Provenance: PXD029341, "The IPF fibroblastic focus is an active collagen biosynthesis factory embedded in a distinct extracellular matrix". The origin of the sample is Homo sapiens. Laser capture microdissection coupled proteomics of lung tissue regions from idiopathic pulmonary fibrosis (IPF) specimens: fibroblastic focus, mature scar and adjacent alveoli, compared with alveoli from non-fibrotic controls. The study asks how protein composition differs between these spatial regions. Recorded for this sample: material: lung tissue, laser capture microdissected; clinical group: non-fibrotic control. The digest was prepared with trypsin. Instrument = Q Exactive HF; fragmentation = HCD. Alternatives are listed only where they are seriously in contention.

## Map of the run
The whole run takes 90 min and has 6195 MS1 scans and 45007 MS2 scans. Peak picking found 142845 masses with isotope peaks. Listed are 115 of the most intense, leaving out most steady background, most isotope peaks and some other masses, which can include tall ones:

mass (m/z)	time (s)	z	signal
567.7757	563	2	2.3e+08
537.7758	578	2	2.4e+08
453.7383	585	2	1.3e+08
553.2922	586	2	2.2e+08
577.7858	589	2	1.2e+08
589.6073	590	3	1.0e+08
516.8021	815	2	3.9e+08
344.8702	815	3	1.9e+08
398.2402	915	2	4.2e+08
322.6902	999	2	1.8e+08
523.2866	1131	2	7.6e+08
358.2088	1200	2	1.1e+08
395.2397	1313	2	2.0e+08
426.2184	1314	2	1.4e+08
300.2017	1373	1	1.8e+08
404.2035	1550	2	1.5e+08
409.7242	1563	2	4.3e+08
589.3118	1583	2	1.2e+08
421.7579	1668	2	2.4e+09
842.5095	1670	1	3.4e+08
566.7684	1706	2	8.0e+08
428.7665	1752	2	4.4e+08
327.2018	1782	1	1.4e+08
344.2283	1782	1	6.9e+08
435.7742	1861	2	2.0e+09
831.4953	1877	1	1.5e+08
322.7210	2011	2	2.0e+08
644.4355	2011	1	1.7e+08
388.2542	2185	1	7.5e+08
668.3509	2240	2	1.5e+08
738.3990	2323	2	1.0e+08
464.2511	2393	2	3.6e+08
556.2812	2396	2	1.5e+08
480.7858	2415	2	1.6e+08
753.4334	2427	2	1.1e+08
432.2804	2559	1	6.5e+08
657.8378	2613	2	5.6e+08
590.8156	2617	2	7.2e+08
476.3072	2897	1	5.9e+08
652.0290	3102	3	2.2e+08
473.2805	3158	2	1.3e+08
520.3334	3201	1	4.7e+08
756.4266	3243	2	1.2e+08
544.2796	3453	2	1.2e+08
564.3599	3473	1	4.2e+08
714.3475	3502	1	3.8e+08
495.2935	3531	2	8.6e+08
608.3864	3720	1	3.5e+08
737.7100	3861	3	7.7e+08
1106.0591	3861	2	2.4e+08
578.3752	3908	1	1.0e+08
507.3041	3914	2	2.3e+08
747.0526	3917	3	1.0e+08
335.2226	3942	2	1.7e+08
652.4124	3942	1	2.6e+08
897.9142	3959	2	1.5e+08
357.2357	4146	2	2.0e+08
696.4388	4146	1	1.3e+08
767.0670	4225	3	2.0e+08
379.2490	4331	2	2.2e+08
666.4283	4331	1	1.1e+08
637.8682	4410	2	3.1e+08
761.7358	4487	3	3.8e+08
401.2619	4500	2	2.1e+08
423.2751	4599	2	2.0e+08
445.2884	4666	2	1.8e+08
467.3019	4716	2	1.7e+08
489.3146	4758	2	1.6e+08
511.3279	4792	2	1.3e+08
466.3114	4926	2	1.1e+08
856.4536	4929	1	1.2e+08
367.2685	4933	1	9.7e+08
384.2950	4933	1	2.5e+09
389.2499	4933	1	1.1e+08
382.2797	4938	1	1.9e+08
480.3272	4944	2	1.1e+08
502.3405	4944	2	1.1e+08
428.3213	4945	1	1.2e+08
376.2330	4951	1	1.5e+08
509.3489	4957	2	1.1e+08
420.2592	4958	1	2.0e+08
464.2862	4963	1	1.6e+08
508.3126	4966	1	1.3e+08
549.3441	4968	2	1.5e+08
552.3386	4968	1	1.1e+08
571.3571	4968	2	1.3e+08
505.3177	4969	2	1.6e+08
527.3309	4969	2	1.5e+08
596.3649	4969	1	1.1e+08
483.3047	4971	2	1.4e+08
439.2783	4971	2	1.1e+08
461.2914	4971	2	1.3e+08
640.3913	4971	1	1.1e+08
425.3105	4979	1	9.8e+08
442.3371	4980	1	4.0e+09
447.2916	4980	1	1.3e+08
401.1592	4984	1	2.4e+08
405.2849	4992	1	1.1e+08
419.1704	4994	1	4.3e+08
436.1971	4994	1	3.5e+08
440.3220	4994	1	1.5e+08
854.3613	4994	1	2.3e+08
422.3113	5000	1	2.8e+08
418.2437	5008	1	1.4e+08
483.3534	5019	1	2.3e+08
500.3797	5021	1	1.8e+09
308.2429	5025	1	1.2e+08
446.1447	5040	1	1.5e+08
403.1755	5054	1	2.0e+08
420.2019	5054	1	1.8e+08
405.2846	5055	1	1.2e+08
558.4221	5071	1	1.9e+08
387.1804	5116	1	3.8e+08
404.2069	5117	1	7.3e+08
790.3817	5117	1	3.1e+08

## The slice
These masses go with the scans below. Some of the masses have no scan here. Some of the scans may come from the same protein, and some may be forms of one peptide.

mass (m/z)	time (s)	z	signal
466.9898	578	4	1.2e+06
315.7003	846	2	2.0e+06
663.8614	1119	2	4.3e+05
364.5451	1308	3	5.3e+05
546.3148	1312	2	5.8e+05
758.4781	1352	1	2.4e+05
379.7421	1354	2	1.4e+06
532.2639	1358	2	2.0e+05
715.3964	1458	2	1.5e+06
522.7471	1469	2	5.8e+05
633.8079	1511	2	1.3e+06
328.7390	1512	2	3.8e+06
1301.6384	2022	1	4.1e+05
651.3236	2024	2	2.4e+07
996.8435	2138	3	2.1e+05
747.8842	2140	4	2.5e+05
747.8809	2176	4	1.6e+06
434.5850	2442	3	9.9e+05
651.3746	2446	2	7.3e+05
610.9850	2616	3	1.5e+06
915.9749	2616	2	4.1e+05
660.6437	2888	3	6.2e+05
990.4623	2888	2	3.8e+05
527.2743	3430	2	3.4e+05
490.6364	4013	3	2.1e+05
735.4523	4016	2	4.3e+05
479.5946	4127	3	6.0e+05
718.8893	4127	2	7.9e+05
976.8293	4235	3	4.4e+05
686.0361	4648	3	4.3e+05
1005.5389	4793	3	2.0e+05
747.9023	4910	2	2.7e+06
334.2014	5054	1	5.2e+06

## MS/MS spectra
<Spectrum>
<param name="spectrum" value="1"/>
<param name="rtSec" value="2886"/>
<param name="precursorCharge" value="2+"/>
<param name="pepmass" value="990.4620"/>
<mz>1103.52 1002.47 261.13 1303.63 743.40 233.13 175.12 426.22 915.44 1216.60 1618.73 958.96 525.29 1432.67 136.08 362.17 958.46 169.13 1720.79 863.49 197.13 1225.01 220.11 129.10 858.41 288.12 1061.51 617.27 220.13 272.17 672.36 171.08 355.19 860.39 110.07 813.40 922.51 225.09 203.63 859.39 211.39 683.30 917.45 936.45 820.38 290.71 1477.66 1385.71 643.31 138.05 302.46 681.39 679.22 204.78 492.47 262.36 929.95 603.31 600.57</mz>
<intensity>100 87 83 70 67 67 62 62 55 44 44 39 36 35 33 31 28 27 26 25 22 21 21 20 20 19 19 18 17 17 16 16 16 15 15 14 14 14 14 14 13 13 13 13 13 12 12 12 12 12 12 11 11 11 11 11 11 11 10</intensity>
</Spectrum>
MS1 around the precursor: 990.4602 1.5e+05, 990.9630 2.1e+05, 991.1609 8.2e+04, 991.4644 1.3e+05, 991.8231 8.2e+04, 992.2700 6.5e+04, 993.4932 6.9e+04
Sequences that fit:
#1 M[Oxidation]LTGEESLTSGDAFVGGHR [confident, 99%]
Protein: Phospholipid-transporting ATPase ABCA3 (ABCA3, Q99758)
Identified fragments: immonium H at 110.07, y1 at 175.12, b2-CH4SO at 197.13, a2 at 233.13, b2 at 261.13, internal-TGE at 288.12, b4-CH4SO at 355.19, b3 at 362.17, y4 at 426.22, y5 at 525.29, y13-H2O^2 at 643.31, y6 at 672.36, y7 at 743.40, b8-CH4SO at 813.40, y8 at 858.41, b8-H2O at 859.39, y17^2 at 860.39, y9 at 915.44, p-CH4SO^2 at 958.46, p-CH4SO^2 M+1 at 958.96, y10 at 1002.47, y11 at 1103.52, y12 at 1216.60, y13 at 1303.63, y14 at 1432.67, y16 at 1618.73

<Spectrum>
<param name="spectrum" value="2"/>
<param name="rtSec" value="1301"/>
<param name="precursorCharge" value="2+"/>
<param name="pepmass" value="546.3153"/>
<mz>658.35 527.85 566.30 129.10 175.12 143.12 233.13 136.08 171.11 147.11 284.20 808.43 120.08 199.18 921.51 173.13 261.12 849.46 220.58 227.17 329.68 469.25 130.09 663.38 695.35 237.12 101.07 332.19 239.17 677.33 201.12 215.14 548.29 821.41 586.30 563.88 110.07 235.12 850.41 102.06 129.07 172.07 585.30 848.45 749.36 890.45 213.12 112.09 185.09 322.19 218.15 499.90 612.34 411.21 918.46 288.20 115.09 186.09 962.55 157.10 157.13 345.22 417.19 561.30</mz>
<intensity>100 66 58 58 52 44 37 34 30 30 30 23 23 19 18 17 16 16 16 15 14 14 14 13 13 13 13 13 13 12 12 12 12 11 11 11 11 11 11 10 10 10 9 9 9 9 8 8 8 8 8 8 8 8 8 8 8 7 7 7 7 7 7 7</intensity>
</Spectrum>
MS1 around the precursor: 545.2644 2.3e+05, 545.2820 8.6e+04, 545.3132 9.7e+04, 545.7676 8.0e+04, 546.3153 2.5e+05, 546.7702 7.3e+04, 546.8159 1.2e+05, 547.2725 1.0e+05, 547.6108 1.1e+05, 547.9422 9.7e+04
Sequences that fit:
#1 GLLLEPHANK [confident, 99%]
Protein: Phospholipid-transporting ATPase ABCA3 (ABCA3, Q99758)
Identified fragments: immonium E at 102.06, immonium H at 110.07, y1-H2O at 129.10, y1-NH3 at 130.09, a2 at 143.12, y1 at 147.11, b2 at 171.11, b3 at 284.20, y3 at 332.19, y4 at 469.25, y5 at 566.30, y6-H2O at 677.33, y6 at 695.35, y7 at 808.43, y8 at 921.51
Probable second peptide in the scan: SSPYPTDVAR (2+, m/z 546.77): y1 at 175.12, y3 at 345.22, y5 at 561.30, y6 at 658.35, y7 at 821.41, y8 at 918.46

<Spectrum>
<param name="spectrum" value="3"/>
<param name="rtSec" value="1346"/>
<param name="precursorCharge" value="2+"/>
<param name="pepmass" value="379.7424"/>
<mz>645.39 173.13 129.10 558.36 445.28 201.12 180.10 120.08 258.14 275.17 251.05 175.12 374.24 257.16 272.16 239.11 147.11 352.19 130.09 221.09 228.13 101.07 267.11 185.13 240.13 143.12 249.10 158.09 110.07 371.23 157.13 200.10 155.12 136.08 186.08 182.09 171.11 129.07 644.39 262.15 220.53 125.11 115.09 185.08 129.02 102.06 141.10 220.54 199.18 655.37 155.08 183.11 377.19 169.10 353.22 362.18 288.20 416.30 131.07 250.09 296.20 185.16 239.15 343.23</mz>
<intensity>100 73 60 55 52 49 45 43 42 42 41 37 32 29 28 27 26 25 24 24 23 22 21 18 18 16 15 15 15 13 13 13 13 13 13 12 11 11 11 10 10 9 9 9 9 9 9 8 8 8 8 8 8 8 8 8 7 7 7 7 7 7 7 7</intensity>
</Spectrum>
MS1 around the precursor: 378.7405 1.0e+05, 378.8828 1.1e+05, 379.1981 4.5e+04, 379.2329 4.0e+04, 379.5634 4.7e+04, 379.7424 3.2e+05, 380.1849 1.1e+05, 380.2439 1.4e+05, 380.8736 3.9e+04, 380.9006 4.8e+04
Sequences that fit:
#1 LSLAVQK [confident, 99%]
Protein: Phospholipid-transporting ATPase ABCA3 (ABCA3, Q99758)
Identified fragments: immonium Q at 101.07, y1-H2O at 129.10, y1-NH3 at 130.09, y1 at 147.11, a2 at 173.13, b2-H2O at 183.11, b2 at 201.12, y2-H2O at 257.16, y2-NH3 at 258.14, internal-SLA at 272.16, y2 at 275.17, b3-H2O at 296.20, p-NH3^2 at 371.23, y3 at 374.24, y4 at 445.28, y5 at 558.36, y6 at 645.39

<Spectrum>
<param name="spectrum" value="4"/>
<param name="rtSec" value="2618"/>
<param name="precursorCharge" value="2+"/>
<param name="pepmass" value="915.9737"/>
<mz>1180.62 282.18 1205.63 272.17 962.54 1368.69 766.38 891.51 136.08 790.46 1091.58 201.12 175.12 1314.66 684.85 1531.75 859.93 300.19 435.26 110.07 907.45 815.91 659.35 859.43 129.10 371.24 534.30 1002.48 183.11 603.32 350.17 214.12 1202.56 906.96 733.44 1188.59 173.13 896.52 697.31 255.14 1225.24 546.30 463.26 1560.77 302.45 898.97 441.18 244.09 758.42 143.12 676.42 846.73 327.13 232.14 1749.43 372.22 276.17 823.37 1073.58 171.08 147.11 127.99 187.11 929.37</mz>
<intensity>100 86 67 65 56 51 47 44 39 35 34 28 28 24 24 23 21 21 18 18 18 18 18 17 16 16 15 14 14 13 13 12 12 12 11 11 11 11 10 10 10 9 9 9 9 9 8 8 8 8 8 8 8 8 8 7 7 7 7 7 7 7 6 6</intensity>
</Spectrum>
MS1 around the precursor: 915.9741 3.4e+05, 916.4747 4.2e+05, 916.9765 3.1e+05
Sequences that fit:
#1 ISVYYNEATGGK[Methyl]YVPR [probable, 90%]
Protein: Tubulin beta chain (TUBB, P07437)
Identified fragments: immonium Y at 136.08, a2 at 173.13, y1 at 175.12, b2-H2O at 183.11, internal-SV at 187.11, b2 at 201.12, internal-NE at 244.09, y2-NH3 at 255.14, y2 at 272.17, b3-H2O at 282.18, b3 at 300.19, internal-YY at 327.13, internal-SVY at 350.17, y3 at 371.24, a4 at 435.26, internal-YYN at 441.18, b4 at 463.26, y4 at 534.30, y10^2 at 546.30, y11^2 at 603.32, y5 at 676.42, y12^2 at 684.85, y6 at 733.44, y13^2 at 766.38, y7 at 790.46, y14^2 at 815.91, y15^2 at 859.43, y15^2 M+1 at 859.93, y8 at 891.51, p-H2O^2 at 906.96, p-NH3^2 at 907.45, y9 at 962.54, y10-H2O at 1073.58, y10 at 1091.58, y11-NH3 at 1188.59, y11 at 1205.63, y12 at 1368.69, y13 at 1531.75

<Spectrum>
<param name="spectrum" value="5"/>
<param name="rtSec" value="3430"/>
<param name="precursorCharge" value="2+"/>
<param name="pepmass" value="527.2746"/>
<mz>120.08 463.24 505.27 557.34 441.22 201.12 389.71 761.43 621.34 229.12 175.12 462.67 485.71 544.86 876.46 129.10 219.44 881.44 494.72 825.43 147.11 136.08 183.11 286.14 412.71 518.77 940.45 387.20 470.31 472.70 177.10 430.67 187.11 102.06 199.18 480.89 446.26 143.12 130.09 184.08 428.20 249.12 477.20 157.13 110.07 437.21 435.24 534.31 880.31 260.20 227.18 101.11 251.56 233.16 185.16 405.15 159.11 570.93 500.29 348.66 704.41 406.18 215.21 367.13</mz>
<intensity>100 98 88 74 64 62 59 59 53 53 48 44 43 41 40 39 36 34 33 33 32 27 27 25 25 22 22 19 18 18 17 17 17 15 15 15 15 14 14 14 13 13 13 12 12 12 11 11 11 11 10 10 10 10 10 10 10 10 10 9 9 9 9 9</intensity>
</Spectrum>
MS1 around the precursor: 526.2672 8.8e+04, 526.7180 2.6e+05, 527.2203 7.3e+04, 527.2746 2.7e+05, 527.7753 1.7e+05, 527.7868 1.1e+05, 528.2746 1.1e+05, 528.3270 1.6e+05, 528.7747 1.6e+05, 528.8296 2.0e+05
Sequences that fit:
#1 LDGFSVLM[Oxidation]R [confident, 99%]
Protein: Hsp70-binding protein 1 (HSPBP1, Q9NZL4)
Identified fragments: immonium F at 120.08, y1 at 175.12, a2 at 201.12, b2 at 229.12, b3 at 286.14, y3 at 435.24, y4-CH4SO at 470.31, y4 at 534.31, y5-CH4SO at 557.34, y5 at 621.34, y6-CH4SO at 704.41, y7-CH4SO at 761.43, y7 at 825.43, y8-CH4SO at 876.46, y8 at 940.45

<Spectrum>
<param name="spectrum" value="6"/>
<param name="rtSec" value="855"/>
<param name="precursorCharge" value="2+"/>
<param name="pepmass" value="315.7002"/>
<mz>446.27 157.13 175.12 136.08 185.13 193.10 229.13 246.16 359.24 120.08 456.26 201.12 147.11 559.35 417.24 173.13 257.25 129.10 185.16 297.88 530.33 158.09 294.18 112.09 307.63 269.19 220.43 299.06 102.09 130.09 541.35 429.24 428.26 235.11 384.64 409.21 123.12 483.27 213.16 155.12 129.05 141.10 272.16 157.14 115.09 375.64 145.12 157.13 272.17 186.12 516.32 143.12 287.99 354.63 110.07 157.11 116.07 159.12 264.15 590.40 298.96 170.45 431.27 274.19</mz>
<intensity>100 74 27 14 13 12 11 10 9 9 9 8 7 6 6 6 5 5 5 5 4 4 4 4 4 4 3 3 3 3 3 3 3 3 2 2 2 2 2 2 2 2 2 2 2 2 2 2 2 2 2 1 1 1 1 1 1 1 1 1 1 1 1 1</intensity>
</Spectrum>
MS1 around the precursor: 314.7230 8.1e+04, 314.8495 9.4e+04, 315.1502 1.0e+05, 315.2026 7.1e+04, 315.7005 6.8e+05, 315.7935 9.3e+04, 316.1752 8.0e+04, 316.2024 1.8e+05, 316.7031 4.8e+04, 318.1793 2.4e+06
Sequences that fit: unassigned

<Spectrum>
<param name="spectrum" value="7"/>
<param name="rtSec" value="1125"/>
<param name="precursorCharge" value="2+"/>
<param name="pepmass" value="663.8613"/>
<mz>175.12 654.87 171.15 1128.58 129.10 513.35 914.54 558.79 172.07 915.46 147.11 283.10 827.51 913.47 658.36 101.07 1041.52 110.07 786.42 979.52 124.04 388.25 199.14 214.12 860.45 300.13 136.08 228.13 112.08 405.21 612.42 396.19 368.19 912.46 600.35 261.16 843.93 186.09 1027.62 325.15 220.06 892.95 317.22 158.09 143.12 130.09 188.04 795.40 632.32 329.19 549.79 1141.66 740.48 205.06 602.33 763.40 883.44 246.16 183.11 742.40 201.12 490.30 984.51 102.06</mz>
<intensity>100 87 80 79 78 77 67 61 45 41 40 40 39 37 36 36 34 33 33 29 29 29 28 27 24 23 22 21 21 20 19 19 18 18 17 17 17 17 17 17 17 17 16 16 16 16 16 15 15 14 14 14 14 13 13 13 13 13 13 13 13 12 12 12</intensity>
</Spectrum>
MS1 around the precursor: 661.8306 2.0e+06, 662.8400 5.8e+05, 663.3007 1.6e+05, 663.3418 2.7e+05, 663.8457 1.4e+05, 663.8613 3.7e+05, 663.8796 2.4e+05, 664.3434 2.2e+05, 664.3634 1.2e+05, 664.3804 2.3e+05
Sequences that fit:
#1 VVGK[Formyl]EQGQNLAR [probable, 90%]
Protein: Ras-related protein Rap-1A (RAP1A, P62834) (or a close relative)
Identified fragments: immonium Q at 101.07, immonium E at 102.06, y1-NH3 at 158.09, a2 at 171.15, y1 at 175.12, b2 at 199.14, y2 at 246.16, internal-GQN at 300.13, y6 at 658.36, y7 at 786.42, y8 at 915.46, y10 at 1128.58

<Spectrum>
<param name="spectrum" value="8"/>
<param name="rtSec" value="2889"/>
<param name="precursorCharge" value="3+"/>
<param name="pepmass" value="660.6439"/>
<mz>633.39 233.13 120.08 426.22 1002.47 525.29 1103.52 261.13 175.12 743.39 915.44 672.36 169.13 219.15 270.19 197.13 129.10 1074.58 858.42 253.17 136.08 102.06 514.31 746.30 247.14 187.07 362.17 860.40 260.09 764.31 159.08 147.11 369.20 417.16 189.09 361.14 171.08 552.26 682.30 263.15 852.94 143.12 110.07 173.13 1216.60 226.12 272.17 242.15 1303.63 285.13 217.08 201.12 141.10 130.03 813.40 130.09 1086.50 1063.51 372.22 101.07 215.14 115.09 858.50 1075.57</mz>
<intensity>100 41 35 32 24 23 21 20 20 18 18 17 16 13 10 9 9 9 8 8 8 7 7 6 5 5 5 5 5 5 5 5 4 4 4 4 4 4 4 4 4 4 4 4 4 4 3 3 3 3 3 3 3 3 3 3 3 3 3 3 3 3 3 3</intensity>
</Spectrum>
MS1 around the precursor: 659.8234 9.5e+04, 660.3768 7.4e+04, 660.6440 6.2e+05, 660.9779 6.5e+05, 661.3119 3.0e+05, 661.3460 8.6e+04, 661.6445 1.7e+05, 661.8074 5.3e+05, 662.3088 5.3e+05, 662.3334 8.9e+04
The same neutral mass as scan 1, in a different charge state and at about the same time. The peaks in common include scan 1's y7, y8, y9, y10, y11, y12, y13 and y17^2.
Sequences that fit:
#1 M[Oxidation]LTGEESLTSGDAFVGGHR [confident, 99%]
Protein: Phospholipid-transporting ATPase ABCA3 (ABCA3, Q99758)
Identified fragments: immonium E at 102.06, immonium H at 110.07, immonium F at 120.08, internal-TG at 159.08, internal-TS-H2O at 171.08, internal-SL-CO at 173.13, y1 at 175.12, internal-GE at 187.07, internal-TS at 189.09, b2-CH4SO at 197.13, internal-SL at 201.12, internal-LT at 215.14, internal-ES at 217.08, internal-FV-CO at 219.15, a2 at 233.13, internal-FV at 247.14, internal-SGD at 260.09, b2 at 261.13, y5^2 at 263.15, internal-TSGD at 361.14, b3 at 362.17, y3 at 369.20, internal-TGEE at 417.16, y4 at 426.22, y5 at 525.29, y11^2 at 552.26, y6 at 672.36, y7 at 743.39, b7-H2O at 746.30, b7 at 764.31, b8-CH4SO at 813.40, y8 at 858.42, y17^2 at 860.40, y9 at 915.44, y10 at 1002.47, y11-NH3 at 1086.50, y11 at 1103.52, y12 at 1216.60, y13 at 1303.63

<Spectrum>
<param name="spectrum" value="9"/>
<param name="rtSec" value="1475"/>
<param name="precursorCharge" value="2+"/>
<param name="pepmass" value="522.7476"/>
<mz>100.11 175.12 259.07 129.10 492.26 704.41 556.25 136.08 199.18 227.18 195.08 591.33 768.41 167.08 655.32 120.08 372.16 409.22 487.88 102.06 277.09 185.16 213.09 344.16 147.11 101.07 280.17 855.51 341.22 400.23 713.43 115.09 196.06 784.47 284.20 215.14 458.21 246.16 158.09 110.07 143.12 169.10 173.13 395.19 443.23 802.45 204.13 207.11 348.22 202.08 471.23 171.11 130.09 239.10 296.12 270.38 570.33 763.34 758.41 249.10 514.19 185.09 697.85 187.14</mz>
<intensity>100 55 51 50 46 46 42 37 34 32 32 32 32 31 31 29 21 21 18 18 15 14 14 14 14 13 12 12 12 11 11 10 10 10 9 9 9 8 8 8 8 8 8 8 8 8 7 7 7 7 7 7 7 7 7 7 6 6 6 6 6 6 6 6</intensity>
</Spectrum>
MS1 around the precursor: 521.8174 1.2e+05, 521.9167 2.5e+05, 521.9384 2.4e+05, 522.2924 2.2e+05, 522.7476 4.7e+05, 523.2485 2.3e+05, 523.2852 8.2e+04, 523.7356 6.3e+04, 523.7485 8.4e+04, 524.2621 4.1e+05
Sequences that fit:
#1 EM[Oxidation]LVM[Oxidation]YAR [confident, 99%]
Protein: Phospholipid-transporting ATPase ABCA3 (ABCA3, Q99758)
Identified fragments: a1 at 102.06, immonium Y at 136.08, y1-NH3 at 158.09, y1 at 175.12, b2-CH4SO at 213.09, y2 at 246.16, b2-H2O at 259.07, b2 at 277.09, b3-H2O at 372.16, y3 at 409.22, b4-H2O at 471.23, y4-CH4SO at 492.26, y4 at 556.25, y5-CH4SO at 591.33, y5 at 655.32, y6-CH4SO at 704.41, y6 at 768.41

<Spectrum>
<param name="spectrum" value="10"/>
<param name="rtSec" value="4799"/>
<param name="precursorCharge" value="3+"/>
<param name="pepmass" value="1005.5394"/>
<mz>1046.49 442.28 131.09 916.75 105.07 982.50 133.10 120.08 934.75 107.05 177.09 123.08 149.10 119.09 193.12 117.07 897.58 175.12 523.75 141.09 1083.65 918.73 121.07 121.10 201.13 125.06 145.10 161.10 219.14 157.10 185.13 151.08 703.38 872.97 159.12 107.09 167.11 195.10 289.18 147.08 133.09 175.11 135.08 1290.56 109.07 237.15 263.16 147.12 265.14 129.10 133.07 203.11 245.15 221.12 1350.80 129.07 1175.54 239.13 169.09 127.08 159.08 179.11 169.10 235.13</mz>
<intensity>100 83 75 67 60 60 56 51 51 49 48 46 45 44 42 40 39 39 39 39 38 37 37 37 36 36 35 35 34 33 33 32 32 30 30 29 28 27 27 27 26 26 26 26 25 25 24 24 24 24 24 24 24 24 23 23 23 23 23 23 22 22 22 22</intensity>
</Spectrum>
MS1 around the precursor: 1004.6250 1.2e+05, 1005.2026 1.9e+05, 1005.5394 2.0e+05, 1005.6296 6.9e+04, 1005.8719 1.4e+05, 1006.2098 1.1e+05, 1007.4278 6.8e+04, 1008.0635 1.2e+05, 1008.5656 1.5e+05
Sequences that fit:
#1 KLSTGIALIGEPAVIFLDEPSTGM[Oxidation]DPVAR via the M+1 peak [likely, 75%]
#2 KLSTGIALIGEPAVIFLDEP[Oxidation]STGMDPVAR via the M+1 peak [unlikely, 15%]
Protein: Phospholipid-transporting ATPase ABCA3 (ABCA3, Q99758)
Identified fragments under the best match: immonium F at 120.08, y1 at 175.12, y4 at 442.28, y10^2 at 523.75, b9 at 897.58, y10-CH4SO at 982.50, y10 at 1046.49, b11 at 1083.65, y11 at 1175.54, y12 at 1290.56, b14 at 1350.80

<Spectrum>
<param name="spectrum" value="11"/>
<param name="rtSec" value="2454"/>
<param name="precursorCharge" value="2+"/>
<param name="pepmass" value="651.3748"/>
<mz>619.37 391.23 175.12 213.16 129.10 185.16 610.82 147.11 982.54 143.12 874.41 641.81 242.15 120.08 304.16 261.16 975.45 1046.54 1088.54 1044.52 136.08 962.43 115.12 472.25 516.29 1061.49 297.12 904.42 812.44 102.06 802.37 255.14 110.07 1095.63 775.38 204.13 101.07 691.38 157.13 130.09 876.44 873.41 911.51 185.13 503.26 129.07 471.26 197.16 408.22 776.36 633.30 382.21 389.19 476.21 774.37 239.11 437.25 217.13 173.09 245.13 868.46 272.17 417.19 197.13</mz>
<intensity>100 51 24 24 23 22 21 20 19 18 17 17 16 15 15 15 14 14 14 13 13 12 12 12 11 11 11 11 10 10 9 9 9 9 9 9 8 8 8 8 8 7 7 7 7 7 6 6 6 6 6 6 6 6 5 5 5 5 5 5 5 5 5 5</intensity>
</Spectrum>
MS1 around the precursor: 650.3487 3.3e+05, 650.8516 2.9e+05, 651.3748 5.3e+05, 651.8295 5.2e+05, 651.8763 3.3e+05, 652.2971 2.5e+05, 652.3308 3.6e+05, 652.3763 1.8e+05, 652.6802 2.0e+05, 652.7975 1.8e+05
Sequences that fit:
#1 K[Methyl]LAVNM[Oxidation]VPFPR [possible, 40%]
Protein: Tubulin beta chain (TUBB, P07437) (or a close relative), if the peptide is right
Identified fragments: a1 at 115.12, immonium F at 120.08, y1 at 175.12, y2-NH3 at 255.14, y2 at 272.17, y4 at 516.29, p-CH4SO^2 at 619.37, y7-CH4SO at 812.44, y7 at 876.44, y8-CH4SO at 911.51, y9-CH4SO at 982.54, y9 at 1046.54, y10-CH4SO at 1095.63

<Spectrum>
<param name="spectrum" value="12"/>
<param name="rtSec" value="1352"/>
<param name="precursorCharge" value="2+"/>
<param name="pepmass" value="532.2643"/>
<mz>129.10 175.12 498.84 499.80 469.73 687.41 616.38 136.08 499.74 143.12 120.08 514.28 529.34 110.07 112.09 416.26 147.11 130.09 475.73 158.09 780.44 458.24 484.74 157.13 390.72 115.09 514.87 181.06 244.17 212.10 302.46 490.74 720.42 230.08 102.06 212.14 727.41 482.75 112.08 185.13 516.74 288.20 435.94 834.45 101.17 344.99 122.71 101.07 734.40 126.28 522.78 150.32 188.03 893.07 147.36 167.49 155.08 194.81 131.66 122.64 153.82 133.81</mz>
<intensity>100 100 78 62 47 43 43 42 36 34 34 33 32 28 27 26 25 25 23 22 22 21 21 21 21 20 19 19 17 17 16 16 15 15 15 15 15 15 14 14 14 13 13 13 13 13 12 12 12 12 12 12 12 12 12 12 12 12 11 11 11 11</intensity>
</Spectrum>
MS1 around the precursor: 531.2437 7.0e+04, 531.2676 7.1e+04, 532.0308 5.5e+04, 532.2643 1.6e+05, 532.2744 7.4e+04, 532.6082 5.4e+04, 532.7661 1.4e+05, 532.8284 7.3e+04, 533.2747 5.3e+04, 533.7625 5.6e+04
Sequences that fit:
#1 DNM[Oxidation]ASLIQR [confident, 99%]
Protein: 2-aminoethanethiol dioxygenase (ADO, Q96SZ5)
Identified fragments: immonium Q at 101.07, immonium R-NH3 at 112.09, y1-NH3 at 158.09, y1 at 175.12, b2 at 230.08, y3 at 416.26, y4 at 529.34, y5 at 616.38, y6 at 687.41, y7 at 834.45

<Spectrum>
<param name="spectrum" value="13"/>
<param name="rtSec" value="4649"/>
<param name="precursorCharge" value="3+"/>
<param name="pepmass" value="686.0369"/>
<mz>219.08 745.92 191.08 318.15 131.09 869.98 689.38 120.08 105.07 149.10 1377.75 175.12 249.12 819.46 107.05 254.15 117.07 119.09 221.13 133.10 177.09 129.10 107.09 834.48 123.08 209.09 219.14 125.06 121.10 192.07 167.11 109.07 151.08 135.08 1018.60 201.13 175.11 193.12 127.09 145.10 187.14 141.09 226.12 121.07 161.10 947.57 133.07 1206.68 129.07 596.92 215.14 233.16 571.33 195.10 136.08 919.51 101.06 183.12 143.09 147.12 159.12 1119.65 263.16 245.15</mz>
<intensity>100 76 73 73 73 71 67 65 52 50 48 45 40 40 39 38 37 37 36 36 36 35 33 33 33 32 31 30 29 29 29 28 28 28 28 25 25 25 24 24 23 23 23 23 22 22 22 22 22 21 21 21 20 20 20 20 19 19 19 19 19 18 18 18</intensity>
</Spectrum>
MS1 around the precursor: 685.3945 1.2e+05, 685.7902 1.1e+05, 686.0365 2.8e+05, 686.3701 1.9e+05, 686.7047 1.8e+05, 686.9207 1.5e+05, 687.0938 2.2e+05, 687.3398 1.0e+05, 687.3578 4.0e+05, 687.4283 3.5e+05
Sequences that fit:
#1 M[Oxidation]AVTFIGNSTAIQELFK[Methyl]R [likely, 70%]
#2 M[Oxidation]AVTFIGNSTAIQE[Methyl]LFKR [unlikely, 15%]
Protein: Tubulin beta chain (TUBB, P07437)
Identified fragments under the best match: immonium F at 120.08, y2^2 at 159.12, y1 at 175.12, a2 at 191.08, b2 at 219.08, b3-CH4SO at 254.15, b3 at 318.15, y12^2 at 689.38, y13^2 at 745.92, y14^2 at 819.46, y6 at 834.48, y15^2 at 869.98, y16^2 at 919.51, y7 at 947.57, y8 at 1018.60, y9 at 1119.65, y10 at 1206.68, y12 at 1377.75

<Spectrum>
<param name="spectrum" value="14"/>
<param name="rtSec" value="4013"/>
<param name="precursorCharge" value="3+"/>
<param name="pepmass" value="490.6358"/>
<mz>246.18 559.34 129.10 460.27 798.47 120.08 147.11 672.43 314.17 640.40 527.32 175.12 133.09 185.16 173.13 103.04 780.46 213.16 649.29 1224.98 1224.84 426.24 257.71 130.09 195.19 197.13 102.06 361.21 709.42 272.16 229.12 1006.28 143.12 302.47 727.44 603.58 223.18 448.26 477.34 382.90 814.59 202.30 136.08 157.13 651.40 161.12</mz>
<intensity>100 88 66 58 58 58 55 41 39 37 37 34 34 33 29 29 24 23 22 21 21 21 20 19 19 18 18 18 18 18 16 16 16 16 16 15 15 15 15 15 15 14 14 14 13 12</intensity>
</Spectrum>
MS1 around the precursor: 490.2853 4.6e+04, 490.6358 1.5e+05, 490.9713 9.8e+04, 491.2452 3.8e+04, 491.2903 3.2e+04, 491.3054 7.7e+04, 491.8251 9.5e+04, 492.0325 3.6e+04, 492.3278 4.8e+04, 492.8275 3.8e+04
Sequences that fit:
#1 KLVEGLSALVVDVK [confident, 99%]
Protein: Thymidine phosphorylase (TYMP, P19971)
Identified fragments: immonium E at 102.06, y1-H2O at 129.10, y1-NH3 at 130.09, y1 at 147.11, internal-LV-CO at 185.16, internal-LV at 213.16, internal-VE at 229.12, y2 at 246.18, internal-LSA at 272.16, internal-VVD at 314.17, y3 at 361.21, y4 at 460.27, b5 at 527.32, y5 at 559.34, b6 at 640.40, y6 at 672.43, b7-H2O at 709.42, b7 at 727.44, b8-H2O at 780.46, b8 at 798.47

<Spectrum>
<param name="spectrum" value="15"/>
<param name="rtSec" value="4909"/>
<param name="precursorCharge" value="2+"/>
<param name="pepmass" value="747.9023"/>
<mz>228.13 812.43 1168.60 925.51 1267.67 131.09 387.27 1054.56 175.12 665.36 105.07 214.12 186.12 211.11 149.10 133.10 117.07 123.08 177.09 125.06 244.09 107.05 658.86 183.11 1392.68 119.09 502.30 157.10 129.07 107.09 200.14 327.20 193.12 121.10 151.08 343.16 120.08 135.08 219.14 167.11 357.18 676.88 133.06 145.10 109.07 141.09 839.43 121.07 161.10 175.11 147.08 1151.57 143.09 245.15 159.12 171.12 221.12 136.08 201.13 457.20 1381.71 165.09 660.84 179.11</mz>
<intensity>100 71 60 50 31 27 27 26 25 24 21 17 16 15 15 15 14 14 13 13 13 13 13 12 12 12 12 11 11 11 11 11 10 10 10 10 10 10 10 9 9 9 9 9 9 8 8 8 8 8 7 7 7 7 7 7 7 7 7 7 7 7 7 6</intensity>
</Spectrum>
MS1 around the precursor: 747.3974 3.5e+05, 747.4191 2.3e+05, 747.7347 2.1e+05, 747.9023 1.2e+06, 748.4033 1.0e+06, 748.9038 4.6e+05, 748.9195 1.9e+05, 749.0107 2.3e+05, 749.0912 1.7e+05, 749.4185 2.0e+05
Sequences that fit:
#1 INVNEIFYDLVR [confident, 99%]
Protein: Ras-related protein Rap-1A (RAP1A, P62834) (or a close relative)
Identified fragments: immonium F at 120.08, immonium Y at 136.08, y1 at 175.12, internal-NV-CO at 186.12, a2 at 200.14, b2-NH3 at 211.11, internal-NV at 214.12, b2 at 228.13, internal-NE at 244.09, b3 at 327.20, internal-VNE at 343.16, internal-NEI at 357.18, y3 at 387.27, internal-NVNE at 457.20, y4 at 502.30, y5 at 665.36, y6 at 812.43, y7 at 925.51, y8 at 1054.56, y9-NH3 at 1151.57, y9 at 1168.60, y10 at 1267.67, y11 at 1381.71

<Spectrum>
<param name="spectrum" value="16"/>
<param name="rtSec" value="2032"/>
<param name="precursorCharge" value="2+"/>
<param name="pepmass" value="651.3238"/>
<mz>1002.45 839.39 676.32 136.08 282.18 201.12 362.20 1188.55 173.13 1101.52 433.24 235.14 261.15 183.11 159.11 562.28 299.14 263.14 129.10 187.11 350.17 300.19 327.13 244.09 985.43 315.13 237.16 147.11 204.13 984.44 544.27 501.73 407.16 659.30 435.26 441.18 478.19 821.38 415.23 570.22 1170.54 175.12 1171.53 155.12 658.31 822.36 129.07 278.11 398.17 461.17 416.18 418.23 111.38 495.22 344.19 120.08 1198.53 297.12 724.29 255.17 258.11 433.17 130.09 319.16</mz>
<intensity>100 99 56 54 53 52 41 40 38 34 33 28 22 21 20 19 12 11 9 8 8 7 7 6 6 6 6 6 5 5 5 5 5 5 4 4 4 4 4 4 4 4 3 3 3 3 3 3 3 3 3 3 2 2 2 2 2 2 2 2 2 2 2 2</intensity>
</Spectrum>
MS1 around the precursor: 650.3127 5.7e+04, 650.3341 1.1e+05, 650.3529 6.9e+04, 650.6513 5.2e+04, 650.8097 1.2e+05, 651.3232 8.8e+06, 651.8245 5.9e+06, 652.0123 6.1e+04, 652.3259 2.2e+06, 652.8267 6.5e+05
Against scan 4, this peptide measures about 529.30 Da lighter. The peaks in common include scan 4's b2 and b3. Moved by the same mass: that scan's y5 to 147.11 (y1 here), y6 to 204.13 (y2 here), y7 to 261.15 (y3 here), y8 to 362.20 (y4 here), y9 to 433.24 (y5 here).
Sequences that fit:
#1 ISVYYNEATGGK [confident, 99%]
Protein: Tubulin beta chain (TUBB, P07437)
Identified fragments: y1-H2O at 129.10, y1-NH3 at 130.09, immonium Y at 136.08, y1 at 147.11, a2 at 173.13, b2-H2O at 183.11, y2-NH3 at 187.11, b2 at 201.12, y2 at 204.13, internal-VY-CO at 235.14, internal-NE at 244.09, y3 at 261.15, internal-VY at 263.14, internal-YN at 278.11, b3-H2O at 282.18, internal-NEA-H2O at 297.12, internal-YY-CO at 299.14, b3 at 300.19, internal-NEA at 315.13, internal-YY at 327.13, y4-H2O at 344.19, internal-SVY at 350.17, y4 at 362.20, internal-YNE at 407.16, y5-H2O at 415.23, internal-NEAT at 416.18, y5 at 433.24, internal-YYN at 441.18, internal-YNEA at 478.19, y9^2 at 501.73, y6-H2O at 544.27, y6 at 562.28, internal-YYNE at 570.22, y7-H2O at 658.31, y7-NH3 at 659.30, y7 at 676.32, y8-H2O at 821.38, y8-NH3 at 822.36, y8 at 839.39, y9-H2O at 984.44, y9 at 1002.45, y10 at 1101.52, y11-H2O at 1170.54, y11-NH3 at 1171.53, y11 at 1188.55

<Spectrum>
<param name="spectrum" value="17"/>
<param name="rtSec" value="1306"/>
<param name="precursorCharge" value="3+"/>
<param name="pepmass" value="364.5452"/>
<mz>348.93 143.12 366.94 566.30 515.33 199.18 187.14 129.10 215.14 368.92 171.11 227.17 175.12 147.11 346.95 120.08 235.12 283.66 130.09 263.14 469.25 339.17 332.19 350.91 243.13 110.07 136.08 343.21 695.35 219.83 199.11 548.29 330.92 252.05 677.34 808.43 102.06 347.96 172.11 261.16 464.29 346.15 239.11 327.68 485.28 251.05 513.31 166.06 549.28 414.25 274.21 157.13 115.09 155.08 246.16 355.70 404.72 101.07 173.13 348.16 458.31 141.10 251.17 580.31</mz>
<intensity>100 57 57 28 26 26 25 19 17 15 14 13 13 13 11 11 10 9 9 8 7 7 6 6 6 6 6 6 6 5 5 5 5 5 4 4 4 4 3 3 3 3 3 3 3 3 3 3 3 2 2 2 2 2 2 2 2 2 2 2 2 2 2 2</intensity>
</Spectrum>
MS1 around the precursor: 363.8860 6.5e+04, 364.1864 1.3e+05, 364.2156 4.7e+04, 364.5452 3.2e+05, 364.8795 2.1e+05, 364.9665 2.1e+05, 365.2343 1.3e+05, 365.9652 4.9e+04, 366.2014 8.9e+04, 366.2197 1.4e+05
The same neutral mass as scan 2, in a different charge state and at about the same time. Shared peaks include that scan's b2, y1, y3, y4, y5, y6 and y7.
Sequences that fit:
#1 GLLLEPHANK [confident, 99%]
Protein: Phospholipid-transporting ATPase ABCA3 (ABCA3, Q99758)
Identified fragments: immonium E at 102.06, immonium H at 110.07, y1-H2O at 129.10, y1-NH3 at 130.09, a2 at 143.12, y1 at 147.11, b2 at 171.11, y2 at 261.16, y5^2 at 283.66, y3 at 332.19, y6-H2O^2 at 339.17, y7^2 at 404.72, y4 at 469.25, y5-NH3 at 549.28, y5 at 566.30, y6-H2O at 677.34, y6 at 695.35, y7 at 808.43

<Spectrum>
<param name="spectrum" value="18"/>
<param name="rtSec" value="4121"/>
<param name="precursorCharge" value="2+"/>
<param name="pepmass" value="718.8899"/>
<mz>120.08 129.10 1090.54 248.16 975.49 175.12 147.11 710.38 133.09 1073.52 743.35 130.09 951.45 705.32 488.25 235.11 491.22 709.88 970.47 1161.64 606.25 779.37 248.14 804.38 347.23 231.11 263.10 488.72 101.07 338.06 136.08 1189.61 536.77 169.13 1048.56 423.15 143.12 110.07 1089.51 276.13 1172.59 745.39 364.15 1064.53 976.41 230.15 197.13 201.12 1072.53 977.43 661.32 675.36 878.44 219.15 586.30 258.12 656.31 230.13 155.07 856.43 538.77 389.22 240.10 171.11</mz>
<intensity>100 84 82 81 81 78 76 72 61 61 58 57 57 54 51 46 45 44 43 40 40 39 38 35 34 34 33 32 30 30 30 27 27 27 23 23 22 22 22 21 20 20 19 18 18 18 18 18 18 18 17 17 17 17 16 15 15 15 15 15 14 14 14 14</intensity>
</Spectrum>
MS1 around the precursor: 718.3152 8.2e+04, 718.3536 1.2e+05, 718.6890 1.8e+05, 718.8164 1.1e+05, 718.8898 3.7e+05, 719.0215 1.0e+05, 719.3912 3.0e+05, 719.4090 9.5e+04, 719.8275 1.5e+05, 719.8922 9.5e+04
Sequences that fit:
#1 QFLFRPWDVTK [confident, 99%]
Protein: Ubiquitin-like modifier-activating enzyme 1 (UBA1, P22314)
Identified fragments: a1 at 101.07, immonium F at 120.08, y1-H2O at 129.10, y1-NH3 at 130.09, y1 at 147.11, internal-VT at 201.12, y2-H2O at 230.15, a2 at 248.14, y2 at 248.16, b2-H2O at 258.12, b2 at 276.13, y3 at 347.23, b3 at 389.22, b8-H2O^2 at 536.77, b9-H2O^2 at 586.30, b5-NH3 at 675.36, p-H2O^2 at 709.88, p-NH3^2 at 710.38, y6 at 745.39, y8 at 1048.56, b8-H2O at 1072.53, b8-NH3 at 1073.52, b8 at 1090.54, y9 at 1161.64, b9-NH3 at 1172.59, b9 at 1189.61

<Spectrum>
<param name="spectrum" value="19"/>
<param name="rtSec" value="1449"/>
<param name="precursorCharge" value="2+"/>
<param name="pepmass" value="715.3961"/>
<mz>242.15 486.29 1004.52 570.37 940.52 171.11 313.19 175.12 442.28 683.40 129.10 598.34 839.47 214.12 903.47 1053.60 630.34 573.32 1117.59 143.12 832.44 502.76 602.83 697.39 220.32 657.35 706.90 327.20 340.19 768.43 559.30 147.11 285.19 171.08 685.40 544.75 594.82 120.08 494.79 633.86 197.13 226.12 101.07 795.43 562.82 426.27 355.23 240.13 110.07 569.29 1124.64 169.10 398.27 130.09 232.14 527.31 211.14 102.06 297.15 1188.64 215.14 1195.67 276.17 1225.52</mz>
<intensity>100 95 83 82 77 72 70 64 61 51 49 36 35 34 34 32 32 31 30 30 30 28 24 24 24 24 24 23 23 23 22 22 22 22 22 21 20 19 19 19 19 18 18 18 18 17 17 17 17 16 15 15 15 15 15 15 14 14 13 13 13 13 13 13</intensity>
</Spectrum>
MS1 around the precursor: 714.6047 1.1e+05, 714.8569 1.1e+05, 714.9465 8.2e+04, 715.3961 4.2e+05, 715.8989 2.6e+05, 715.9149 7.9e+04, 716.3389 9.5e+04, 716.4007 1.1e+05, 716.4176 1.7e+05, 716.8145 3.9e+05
Sequences that fit:
#1 VAAALTAM[Oxidation]DKPLGR [confident, 99%]
Protein: Thymidine phosphorylase (TYMP, P19971)
Identified fragments: a2 at 143.12, b2 at 171.11, y1 at 175.12, internal-LT-H2O at 197.13, internal-PL at 211.14, internal-AAA at 214.12, internal-LT at 215.14, y2 at 232.14, b3 at 242.15, a4 at 285.19, b4 at 313.19, internal-AAAL at 327.20, a5 at 398.27, b5 at 426.27, y4 at 442.28, y9^2 at 502.76, y10-CH4SO^2 at 527.31, y10^2 at 559.30, y11-CH4SO^2 at 562.82, y5 at 570.37, y11^2 at 594.82, y12-CH4SO^2 at 598.34, y12^2 at 630.34, y13-NH3^2 at 657.35, p-CH4SO^2 at 683.40, y6 at 685.40, y7-CH4SO at 768.43, y7 at 832.44, y8-CH4SO at 839.47, y8 at 903.47, y9-CH4SO at 940.52, y9 at 1004.52, y10-CH4SO at 1053.60, y10 at 1117.59, y11-CH4SO at 1124.64, y11 at 1188.64, y12-CH4SO at 1195.67

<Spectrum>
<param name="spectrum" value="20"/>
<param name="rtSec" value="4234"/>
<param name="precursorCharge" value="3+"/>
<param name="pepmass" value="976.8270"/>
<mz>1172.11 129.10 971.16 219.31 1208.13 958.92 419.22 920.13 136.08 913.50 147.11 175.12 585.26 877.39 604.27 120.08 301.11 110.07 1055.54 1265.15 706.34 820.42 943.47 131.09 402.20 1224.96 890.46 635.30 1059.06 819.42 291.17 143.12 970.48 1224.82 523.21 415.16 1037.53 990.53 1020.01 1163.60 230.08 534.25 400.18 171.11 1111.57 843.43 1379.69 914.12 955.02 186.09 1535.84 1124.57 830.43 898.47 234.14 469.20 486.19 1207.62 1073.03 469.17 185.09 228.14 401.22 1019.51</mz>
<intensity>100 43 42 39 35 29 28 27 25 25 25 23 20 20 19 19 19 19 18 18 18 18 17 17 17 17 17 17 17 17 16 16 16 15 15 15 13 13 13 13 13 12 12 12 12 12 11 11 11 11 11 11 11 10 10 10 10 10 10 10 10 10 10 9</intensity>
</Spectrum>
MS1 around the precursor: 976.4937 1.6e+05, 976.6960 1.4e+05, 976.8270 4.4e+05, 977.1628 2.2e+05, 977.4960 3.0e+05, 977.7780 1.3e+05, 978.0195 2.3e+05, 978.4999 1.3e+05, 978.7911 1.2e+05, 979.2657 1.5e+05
Sequences that fit:
#1 VANDNAPEHALRPGFLSTFALATDQGSK via the M+1 peak [probable, 90%]
Protein: Ragulator complex protein LAMTOR3 (LAMTOR3, Q9UHA4)
Identified fragments: immonium H at 110.07, immonium F at 120.08, y1-H2O at 129.10, a2 at 143.12, y1 at 147.11, b2 at 171.11, internal-AN at 186.09, internal-ND at 230.08, y2 at 234.14, y3 at 291.17, internal-AND at 301.11, b4 at 400.18, y4-H2O at 401.22, y4-NH3 at 402.20, internal-ANDN at 415.16, y4 at 419.22, y5 at 534.25, b6 at 585.26, y6 at 635.30, y7 at 706.34, y8 at 819.42, y16^2 at 820.42, b16-NH3^2 at 843.43, y9 at 890.46, y17^2 at 898.47, y27^3 at 943.47, y18^2 at 955.02, y19^2 at 990.53, b19^2 at 1019.51, b19^2 M+1 at 1020.01, y10 at 1037.53, y20^2 at 1059.06, b21^2 at 1111.57, y22-NH3^2 at 1163.60, y22^2 at 1172.11, y23^2 at 1207.62, y23^2 M+1 at 1208.13

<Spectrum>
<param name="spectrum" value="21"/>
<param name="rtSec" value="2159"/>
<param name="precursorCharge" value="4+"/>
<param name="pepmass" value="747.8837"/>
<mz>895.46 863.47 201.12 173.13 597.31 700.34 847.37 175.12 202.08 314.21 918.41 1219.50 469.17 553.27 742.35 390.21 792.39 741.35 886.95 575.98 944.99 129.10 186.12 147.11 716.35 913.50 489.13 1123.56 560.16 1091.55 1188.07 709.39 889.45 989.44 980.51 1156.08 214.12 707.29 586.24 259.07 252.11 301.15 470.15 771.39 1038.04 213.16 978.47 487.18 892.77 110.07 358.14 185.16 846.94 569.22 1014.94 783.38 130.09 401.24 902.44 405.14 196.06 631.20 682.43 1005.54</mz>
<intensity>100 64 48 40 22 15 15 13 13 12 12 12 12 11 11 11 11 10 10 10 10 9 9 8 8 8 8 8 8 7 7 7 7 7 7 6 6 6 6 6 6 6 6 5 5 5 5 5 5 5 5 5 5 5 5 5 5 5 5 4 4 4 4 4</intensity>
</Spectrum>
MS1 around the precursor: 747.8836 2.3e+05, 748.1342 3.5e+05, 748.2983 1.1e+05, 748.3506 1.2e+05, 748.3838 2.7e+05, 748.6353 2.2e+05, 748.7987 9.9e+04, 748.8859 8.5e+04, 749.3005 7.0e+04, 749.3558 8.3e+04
Sequences that fit:
#1 SLLSNVEGDNAVPM[Oxidation]QHNNRPTQPLKGR [probable, 90%]
Protein: Carbonic anhydrase 1 (CA1, P00915)
Identified fragments: immonium H at 110.07, a2 at 173.13, y1 at 175.12, internal-KG at 186.12, b2 at 201.12, internal-SN at 202.08, internal-NV at 214.12, internal-HN at 252.11, internal-SNV at 301.15, b3 at 314.21, internal-GDNA at 358.14, b4 at 401.24, y15^3 at 597.31, y12^2 at 709.39, b8-NH3 at 783.38, y21^3 at 792.39, y14^2 at 846.94, y15-CH4SO^2 at 863.47, y15-NH3^2 at 886.95, y15^2 at 895.46, y16^2 at 944.99, y17^2 at 980.51, y20^2 at 1123.56, y21-CH4SO^2 at 1156.08, y21^2 at 1188.07

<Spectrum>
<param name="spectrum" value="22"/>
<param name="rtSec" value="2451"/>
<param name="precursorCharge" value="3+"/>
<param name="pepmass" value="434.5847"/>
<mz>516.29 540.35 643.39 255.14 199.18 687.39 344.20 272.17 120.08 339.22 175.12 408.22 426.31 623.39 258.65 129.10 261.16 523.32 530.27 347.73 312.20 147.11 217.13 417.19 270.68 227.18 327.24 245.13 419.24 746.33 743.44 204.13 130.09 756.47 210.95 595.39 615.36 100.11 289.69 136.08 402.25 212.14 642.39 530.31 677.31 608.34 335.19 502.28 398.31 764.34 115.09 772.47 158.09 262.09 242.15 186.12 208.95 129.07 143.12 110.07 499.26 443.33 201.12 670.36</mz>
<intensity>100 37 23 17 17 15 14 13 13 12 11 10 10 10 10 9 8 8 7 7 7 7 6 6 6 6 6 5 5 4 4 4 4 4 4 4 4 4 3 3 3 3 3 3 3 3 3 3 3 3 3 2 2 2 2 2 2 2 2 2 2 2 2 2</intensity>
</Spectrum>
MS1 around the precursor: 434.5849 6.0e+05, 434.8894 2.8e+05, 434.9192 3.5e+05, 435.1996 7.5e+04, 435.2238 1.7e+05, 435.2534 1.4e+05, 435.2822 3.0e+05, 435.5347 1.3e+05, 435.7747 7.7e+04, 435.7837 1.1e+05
Sequences that fit:
#1 K[Methyl]LAVNM[Oxidation]VPFPR [likely, 80%]
Protein: Tubulin beta chain (TUBB, P07437) (or a close relative), if the peptide is right
Identified fragments: immonium F at 120.08, y1-NH3 at 158.09, y1 at 175.12, internal-PF-CO at 217.13, internal-PF at 245.13, y2-NH3 at 255.14, y4^2 at 258.65, internal-NM[Oxidation] at 262.09, b5^2 at 270.68, y2 at 272.17, b3 at 327.24, b6-H2O^2 at 335.19, b6^2 at 344.20, a4 at 398.31, y3 at 419.24, b4 at 426.31, y4-NH3 at 499.26, y4 at 516.29, b5-NH3 at 523.32, b5 at 540.35, y5 at 615.36, b6-CH4SO at 623.39, b6-NH3 at 670.36, b6 at 687.39

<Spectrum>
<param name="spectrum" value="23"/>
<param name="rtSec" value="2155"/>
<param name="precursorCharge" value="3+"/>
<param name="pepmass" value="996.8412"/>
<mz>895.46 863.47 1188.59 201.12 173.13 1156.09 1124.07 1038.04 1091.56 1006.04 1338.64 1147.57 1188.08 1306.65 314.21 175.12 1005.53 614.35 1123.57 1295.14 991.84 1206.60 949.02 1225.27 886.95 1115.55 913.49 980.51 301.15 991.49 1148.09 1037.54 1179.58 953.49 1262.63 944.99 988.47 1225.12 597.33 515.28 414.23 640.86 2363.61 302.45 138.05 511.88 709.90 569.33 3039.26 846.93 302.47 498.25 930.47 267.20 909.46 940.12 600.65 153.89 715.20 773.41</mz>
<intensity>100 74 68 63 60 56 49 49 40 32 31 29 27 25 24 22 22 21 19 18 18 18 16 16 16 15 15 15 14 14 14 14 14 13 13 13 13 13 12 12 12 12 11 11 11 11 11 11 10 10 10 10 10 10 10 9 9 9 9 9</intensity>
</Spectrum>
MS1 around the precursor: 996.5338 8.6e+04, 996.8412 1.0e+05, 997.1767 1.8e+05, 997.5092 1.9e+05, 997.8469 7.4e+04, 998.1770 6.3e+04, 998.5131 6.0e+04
The same neutral mass as scan 21, at another charge and at about the same time. Recurring here: scan 21's b3, y1, y14^2, y15^2, y16^2, y17^2, y20^2 and y21^2.
Sequences that fit:
#1 SLLSNVEGDNAVPM[Oxidation]QHNNRPTQPLKGR [confident, 99%]
Protein: Carbonic anhydrase 1 (CA1, P00915)
Identified fragments: a2 at 173.13, y1 at 175.12, b2 at 201.12, internal-SNV at 301.15, b3 at 314.21, internal-LSNV at 414.23, b5-NH3 at 498.25, b5 at 515.28, b6-NH3 at 597.33, b6 at 614.35, y11^2 at 640.86, y13^2 at 773.41, y14^2 at 846.93, y15-CH4SO^2 at 863.47, y15-NH3^2 at 886.95, y15^2 at 895.46, y16^2 at 944.99, y17^2 at 980.51, y18-CH4SO^2 at 1005.53, y18-CH4SO^2 M+1 at 1006.04, y18^2 at 1037.54, y20-CH4SO^2 at 1091.56, y20^2 at 1123.57, y20^2 M+1 at 1124.07, y21-CH4SO^2 at 1156.09, y21-NH3^2 at 1179.58, y21^2 at 1188.08, y21^2 M+1 at 1188.59

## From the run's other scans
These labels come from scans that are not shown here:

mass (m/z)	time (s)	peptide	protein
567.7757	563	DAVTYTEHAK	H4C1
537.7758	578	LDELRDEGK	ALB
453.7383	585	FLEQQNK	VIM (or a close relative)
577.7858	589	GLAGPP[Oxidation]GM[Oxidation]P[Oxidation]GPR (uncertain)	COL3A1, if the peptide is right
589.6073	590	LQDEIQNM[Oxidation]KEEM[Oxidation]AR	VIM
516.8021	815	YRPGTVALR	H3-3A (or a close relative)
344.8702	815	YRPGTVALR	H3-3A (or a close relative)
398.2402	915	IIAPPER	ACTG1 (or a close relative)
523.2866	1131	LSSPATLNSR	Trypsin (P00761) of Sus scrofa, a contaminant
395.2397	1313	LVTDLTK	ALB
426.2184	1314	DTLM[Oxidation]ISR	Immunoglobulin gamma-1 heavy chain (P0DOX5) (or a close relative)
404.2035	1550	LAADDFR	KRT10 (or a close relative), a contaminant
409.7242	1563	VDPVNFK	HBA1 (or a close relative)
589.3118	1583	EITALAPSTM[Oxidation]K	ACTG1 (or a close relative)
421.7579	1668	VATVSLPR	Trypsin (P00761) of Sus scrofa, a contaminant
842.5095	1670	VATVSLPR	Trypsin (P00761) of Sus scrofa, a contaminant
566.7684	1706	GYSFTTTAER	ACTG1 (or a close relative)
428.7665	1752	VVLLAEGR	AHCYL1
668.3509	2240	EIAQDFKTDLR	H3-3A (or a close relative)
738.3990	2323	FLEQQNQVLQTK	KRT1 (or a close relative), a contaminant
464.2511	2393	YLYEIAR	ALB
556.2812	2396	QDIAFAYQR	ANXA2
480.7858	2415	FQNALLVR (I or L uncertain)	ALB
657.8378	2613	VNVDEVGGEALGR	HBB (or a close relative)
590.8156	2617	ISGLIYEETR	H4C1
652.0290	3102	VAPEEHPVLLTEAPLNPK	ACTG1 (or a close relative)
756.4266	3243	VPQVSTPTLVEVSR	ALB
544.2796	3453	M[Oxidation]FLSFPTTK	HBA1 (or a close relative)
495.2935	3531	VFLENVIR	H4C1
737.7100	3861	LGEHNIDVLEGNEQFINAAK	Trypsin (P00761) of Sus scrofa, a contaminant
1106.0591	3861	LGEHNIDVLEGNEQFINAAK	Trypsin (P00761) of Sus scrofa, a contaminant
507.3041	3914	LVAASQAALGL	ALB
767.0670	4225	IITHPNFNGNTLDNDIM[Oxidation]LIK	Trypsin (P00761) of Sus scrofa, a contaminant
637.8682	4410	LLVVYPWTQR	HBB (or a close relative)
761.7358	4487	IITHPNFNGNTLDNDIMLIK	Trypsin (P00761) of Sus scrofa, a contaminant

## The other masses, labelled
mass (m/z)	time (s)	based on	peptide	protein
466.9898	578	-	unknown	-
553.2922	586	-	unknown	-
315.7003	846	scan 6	unknown	-
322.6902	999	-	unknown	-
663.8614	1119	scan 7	VVGK[Formyl]EQGQNLAR	RAP1A (or a close relative)
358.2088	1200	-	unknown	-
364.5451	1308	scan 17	GLLLEPHANK	ABCA3
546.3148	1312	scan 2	GLLLEPHANK	ABCA3
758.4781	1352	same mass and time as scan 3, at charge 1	LSLAVQK	ABCA3
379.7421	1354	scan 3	LSLAVQK	ABCA3
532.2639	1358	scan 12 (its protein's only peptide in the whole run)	DNM[Oxidation]ASLIQR	ADO (rests on one peptide)
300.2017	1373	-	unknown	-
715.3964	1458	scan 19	VAAALTAM[Oxidation]DKPLGR	TYMP
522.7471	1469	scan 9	EM[Oxidation]LVM[Oxidation]YAR	ABCA3
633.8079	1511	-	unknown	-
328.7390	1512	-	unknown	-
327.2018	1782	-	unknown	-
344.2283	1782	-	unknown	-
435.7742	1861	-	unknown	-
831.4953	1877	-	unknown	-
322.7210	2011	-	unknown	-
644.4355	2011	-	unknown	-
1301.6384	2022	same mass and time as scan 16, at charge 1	ISVYYNEATGGK	TUBB
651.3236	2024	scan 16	ISVYYNEATGGK	TUBB
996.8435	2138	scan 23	SLLSNVEGDNAVPM[Oxidation]QHNNRPTQPLKGR	CA1
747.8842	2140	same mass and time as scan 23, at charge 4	SLLSNVEGDNAVPM[Oxidation]QHNNRPTQPLKGR	CA1
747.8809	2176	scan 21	SLLSNVEGDNAVPM[Oxidation]QHNNRPTQPLKGR	CA1
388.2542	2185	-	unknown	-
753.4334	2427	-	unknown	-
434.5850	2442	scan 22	K[Methyl]LAVNM[Oxidation]VPFPR (uncertain)	TUBB (or a close relative), if the peptide is right
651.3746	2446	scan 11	K[Methyl]LAVNM[Oxidation]VPFPR (only a guess)	TUBB (or a close relative), if the peptide is right
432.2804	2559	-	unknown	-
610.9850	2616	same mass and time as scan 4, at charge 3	ISVYYNEATGGK[Methyl]YVPR	TUBB
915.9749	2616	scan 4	ISVYYNEATGGK[Methyl]YVPR	TUBB
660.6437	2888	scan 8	M[Oxidation]LTGEESLTSGDAFVGGHR	ABCA3
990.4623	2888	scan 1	M[Oxidation]LTGEESLTSGDAFVGGHR	ABCA3
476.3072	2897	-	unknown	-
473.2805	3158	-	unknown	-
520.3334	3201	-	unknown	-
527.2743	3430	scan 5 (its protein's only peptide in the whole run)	LDGFSVLM[Oxidation]R	HSPBP1 (rests on one peptide)
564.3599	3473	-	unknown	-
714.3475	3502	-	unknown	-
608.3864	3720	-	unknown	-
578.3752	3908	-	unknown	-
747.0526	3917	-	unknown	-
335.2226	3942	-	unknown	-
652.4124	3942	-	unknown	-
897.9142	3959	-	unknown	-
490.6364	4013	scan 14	KLVEGLSALVVDVK	TYMP
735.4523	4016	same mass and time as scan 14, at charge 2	KLVEGLSALVVDVK	TYMP
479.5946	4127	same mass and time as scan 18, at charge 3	QFLFRPWDVTK	UBA1
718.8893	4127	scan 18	QFLFRPWDVTK	UBA1
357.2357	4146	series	probably an ethoxylated polymer, one of a series with steps of C2H4O	-
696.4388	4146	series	probably an ethoxylated polymer, one of a series with steps of C2H4O	-
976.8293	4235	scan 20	VANDNAPEHALRPGFLSTFALATDQGSK via the M+1 peak	LAMTOR3
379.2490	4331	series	probably an ethoxylated polymer, one of a series with steps of C2H4O	-
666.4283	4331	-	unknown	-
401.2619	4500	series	probably an ethoxylated polymer, one of a series with steps of C2H4O	-
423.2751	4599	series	probably an ethoxylated polymer, one of a series with steps of C2H4O	-
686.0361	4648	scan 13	M[Oxidation]AVTFIGNSTAIQELFK[Methyl]R (site uncertain)	TUBB
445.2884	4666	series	probably an ethoxylated polymer, one of a series with steps of C2H4O	-
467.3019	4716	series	probably an ethoxylated polymer, one of a series with steps of C2H4O	-
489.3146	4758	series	probably an ethoxylated polymer, one of a series with steps of C2H4O	-
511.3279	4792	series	probably an ethoxylated polymer, one of a series with steps of C2H4O	-
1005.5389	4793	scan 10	KLSTGIALIGEPAVIFLDEPSTGM[Oxidation]DPVAR via the M+1 peak (site uncertain)	ABCA3
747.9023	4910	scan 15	INVNEIFYDLVR	RAP1A (or a close relative)
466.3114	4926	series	probably an ethoxylated polymer, one of a series with steps of C2H4O	-
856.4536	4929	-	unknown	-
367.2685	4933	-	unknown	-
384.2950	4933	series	probably an ethoxylated polymer, one of a series with steps of C2H4O	-
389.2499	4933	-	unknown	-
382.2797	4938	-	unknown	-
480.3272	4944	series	probably an ethoxylated polymer, one of a series with steps of C2H4O	-
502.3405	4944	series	probably an ethoxylated polymer, one of a series with steps of C2H4O	-
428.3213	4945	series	probably an ethoxylated polymer, one of a series with steps of C2H4O	-
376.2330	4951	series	probably an ethoxylated polymer, one of a series with steps of C2H4O	-
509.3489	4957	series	probably an ethoxylated polymer, one of a series with steps of C2H4O	-
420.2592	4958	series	probably an ethoxylated polymer, one of a series with steps of C2H4O	-
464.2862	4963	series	probably an ethoxylated polymer, one of a series with steps of C2H4O	-
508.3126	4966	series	probably an ethoxylated polymer, one of a series with steps of C2H4O	-
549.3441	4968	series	probably an ethoxylated polymer, one of a series with steps of C2H4O	-
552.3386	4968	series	probably an ethoxylated polymer, one of a series with steps of C2H4O	-
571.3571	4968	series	probably an ethoxylated polymer, one of a series with steps of C2H4O	-
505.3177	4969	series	probably an ethoxylated polymer, one of a series with steps of C2H4O	-
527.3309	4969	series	probably an ethoxylated polymer, one of a series with steps of C2H4O	-
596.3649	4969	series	probably an ethoxylated polymer, one of a series with steps of C2H4O	-
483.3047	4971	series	probably an ethoxylated polymer, one of a series with steps of C2H4O	-
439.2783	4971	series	probably an ethoxylated polymer, one of a series with steps of C2H4O	-
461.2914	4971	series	probably an ethoxylated polymer, one of a series with steps of C2H4O	-
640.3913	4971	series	probably an ethoxylated polymer, one of a series with steps of C2H4O	-
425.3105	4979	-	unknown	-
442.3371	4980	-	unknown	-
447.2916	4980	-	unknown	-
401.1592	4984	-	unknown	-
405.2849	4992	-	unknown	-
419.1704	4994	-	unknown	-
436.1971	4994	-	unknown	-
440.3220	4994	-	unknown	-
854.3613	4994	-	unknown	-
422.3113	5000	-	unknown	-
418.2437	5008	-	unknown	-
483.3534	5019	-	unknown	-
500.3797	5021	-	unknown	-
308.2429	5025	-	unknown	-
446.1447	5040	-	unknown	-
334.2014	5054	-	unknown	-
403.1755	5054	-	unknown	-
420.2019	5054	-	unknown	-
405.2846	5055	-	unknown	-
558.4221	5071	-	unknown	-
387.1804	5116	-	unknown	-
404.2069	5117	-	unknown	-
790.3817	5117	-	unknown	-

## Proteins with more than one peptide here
- Scans 1, 2, 3, 8, 9, 10 and 17: 5 peptides of Phospholipid-transporting ATPase ABCA3 (ABCA3, Q99758). These scans cover residues 1402-1408, 1428-1446, 1475-1482, 1501-1510 and 1522-1550 of its 1704 residues.
- Scans 4, 13 and 16: 3 peptides of Tubulin beta chain (TUBB, P07437). These scans cover residues 47-62 and 363-380 of its 444 residues. Scans 11 and 22 may belong here too.
- Scans 7 and 15: 2 peptides of Ras-related protein Rap-1A (RAP1A, P62834). These scans cover residues 125-136 and 152-163 of its 184 residues. Each could also come from a close relative.
- Scans 14 and 19: 2 peptides of Thymidine phosphorylase (TYMP, P19971). These scans cover residues 222-235 and 266-279 of its 482 residues.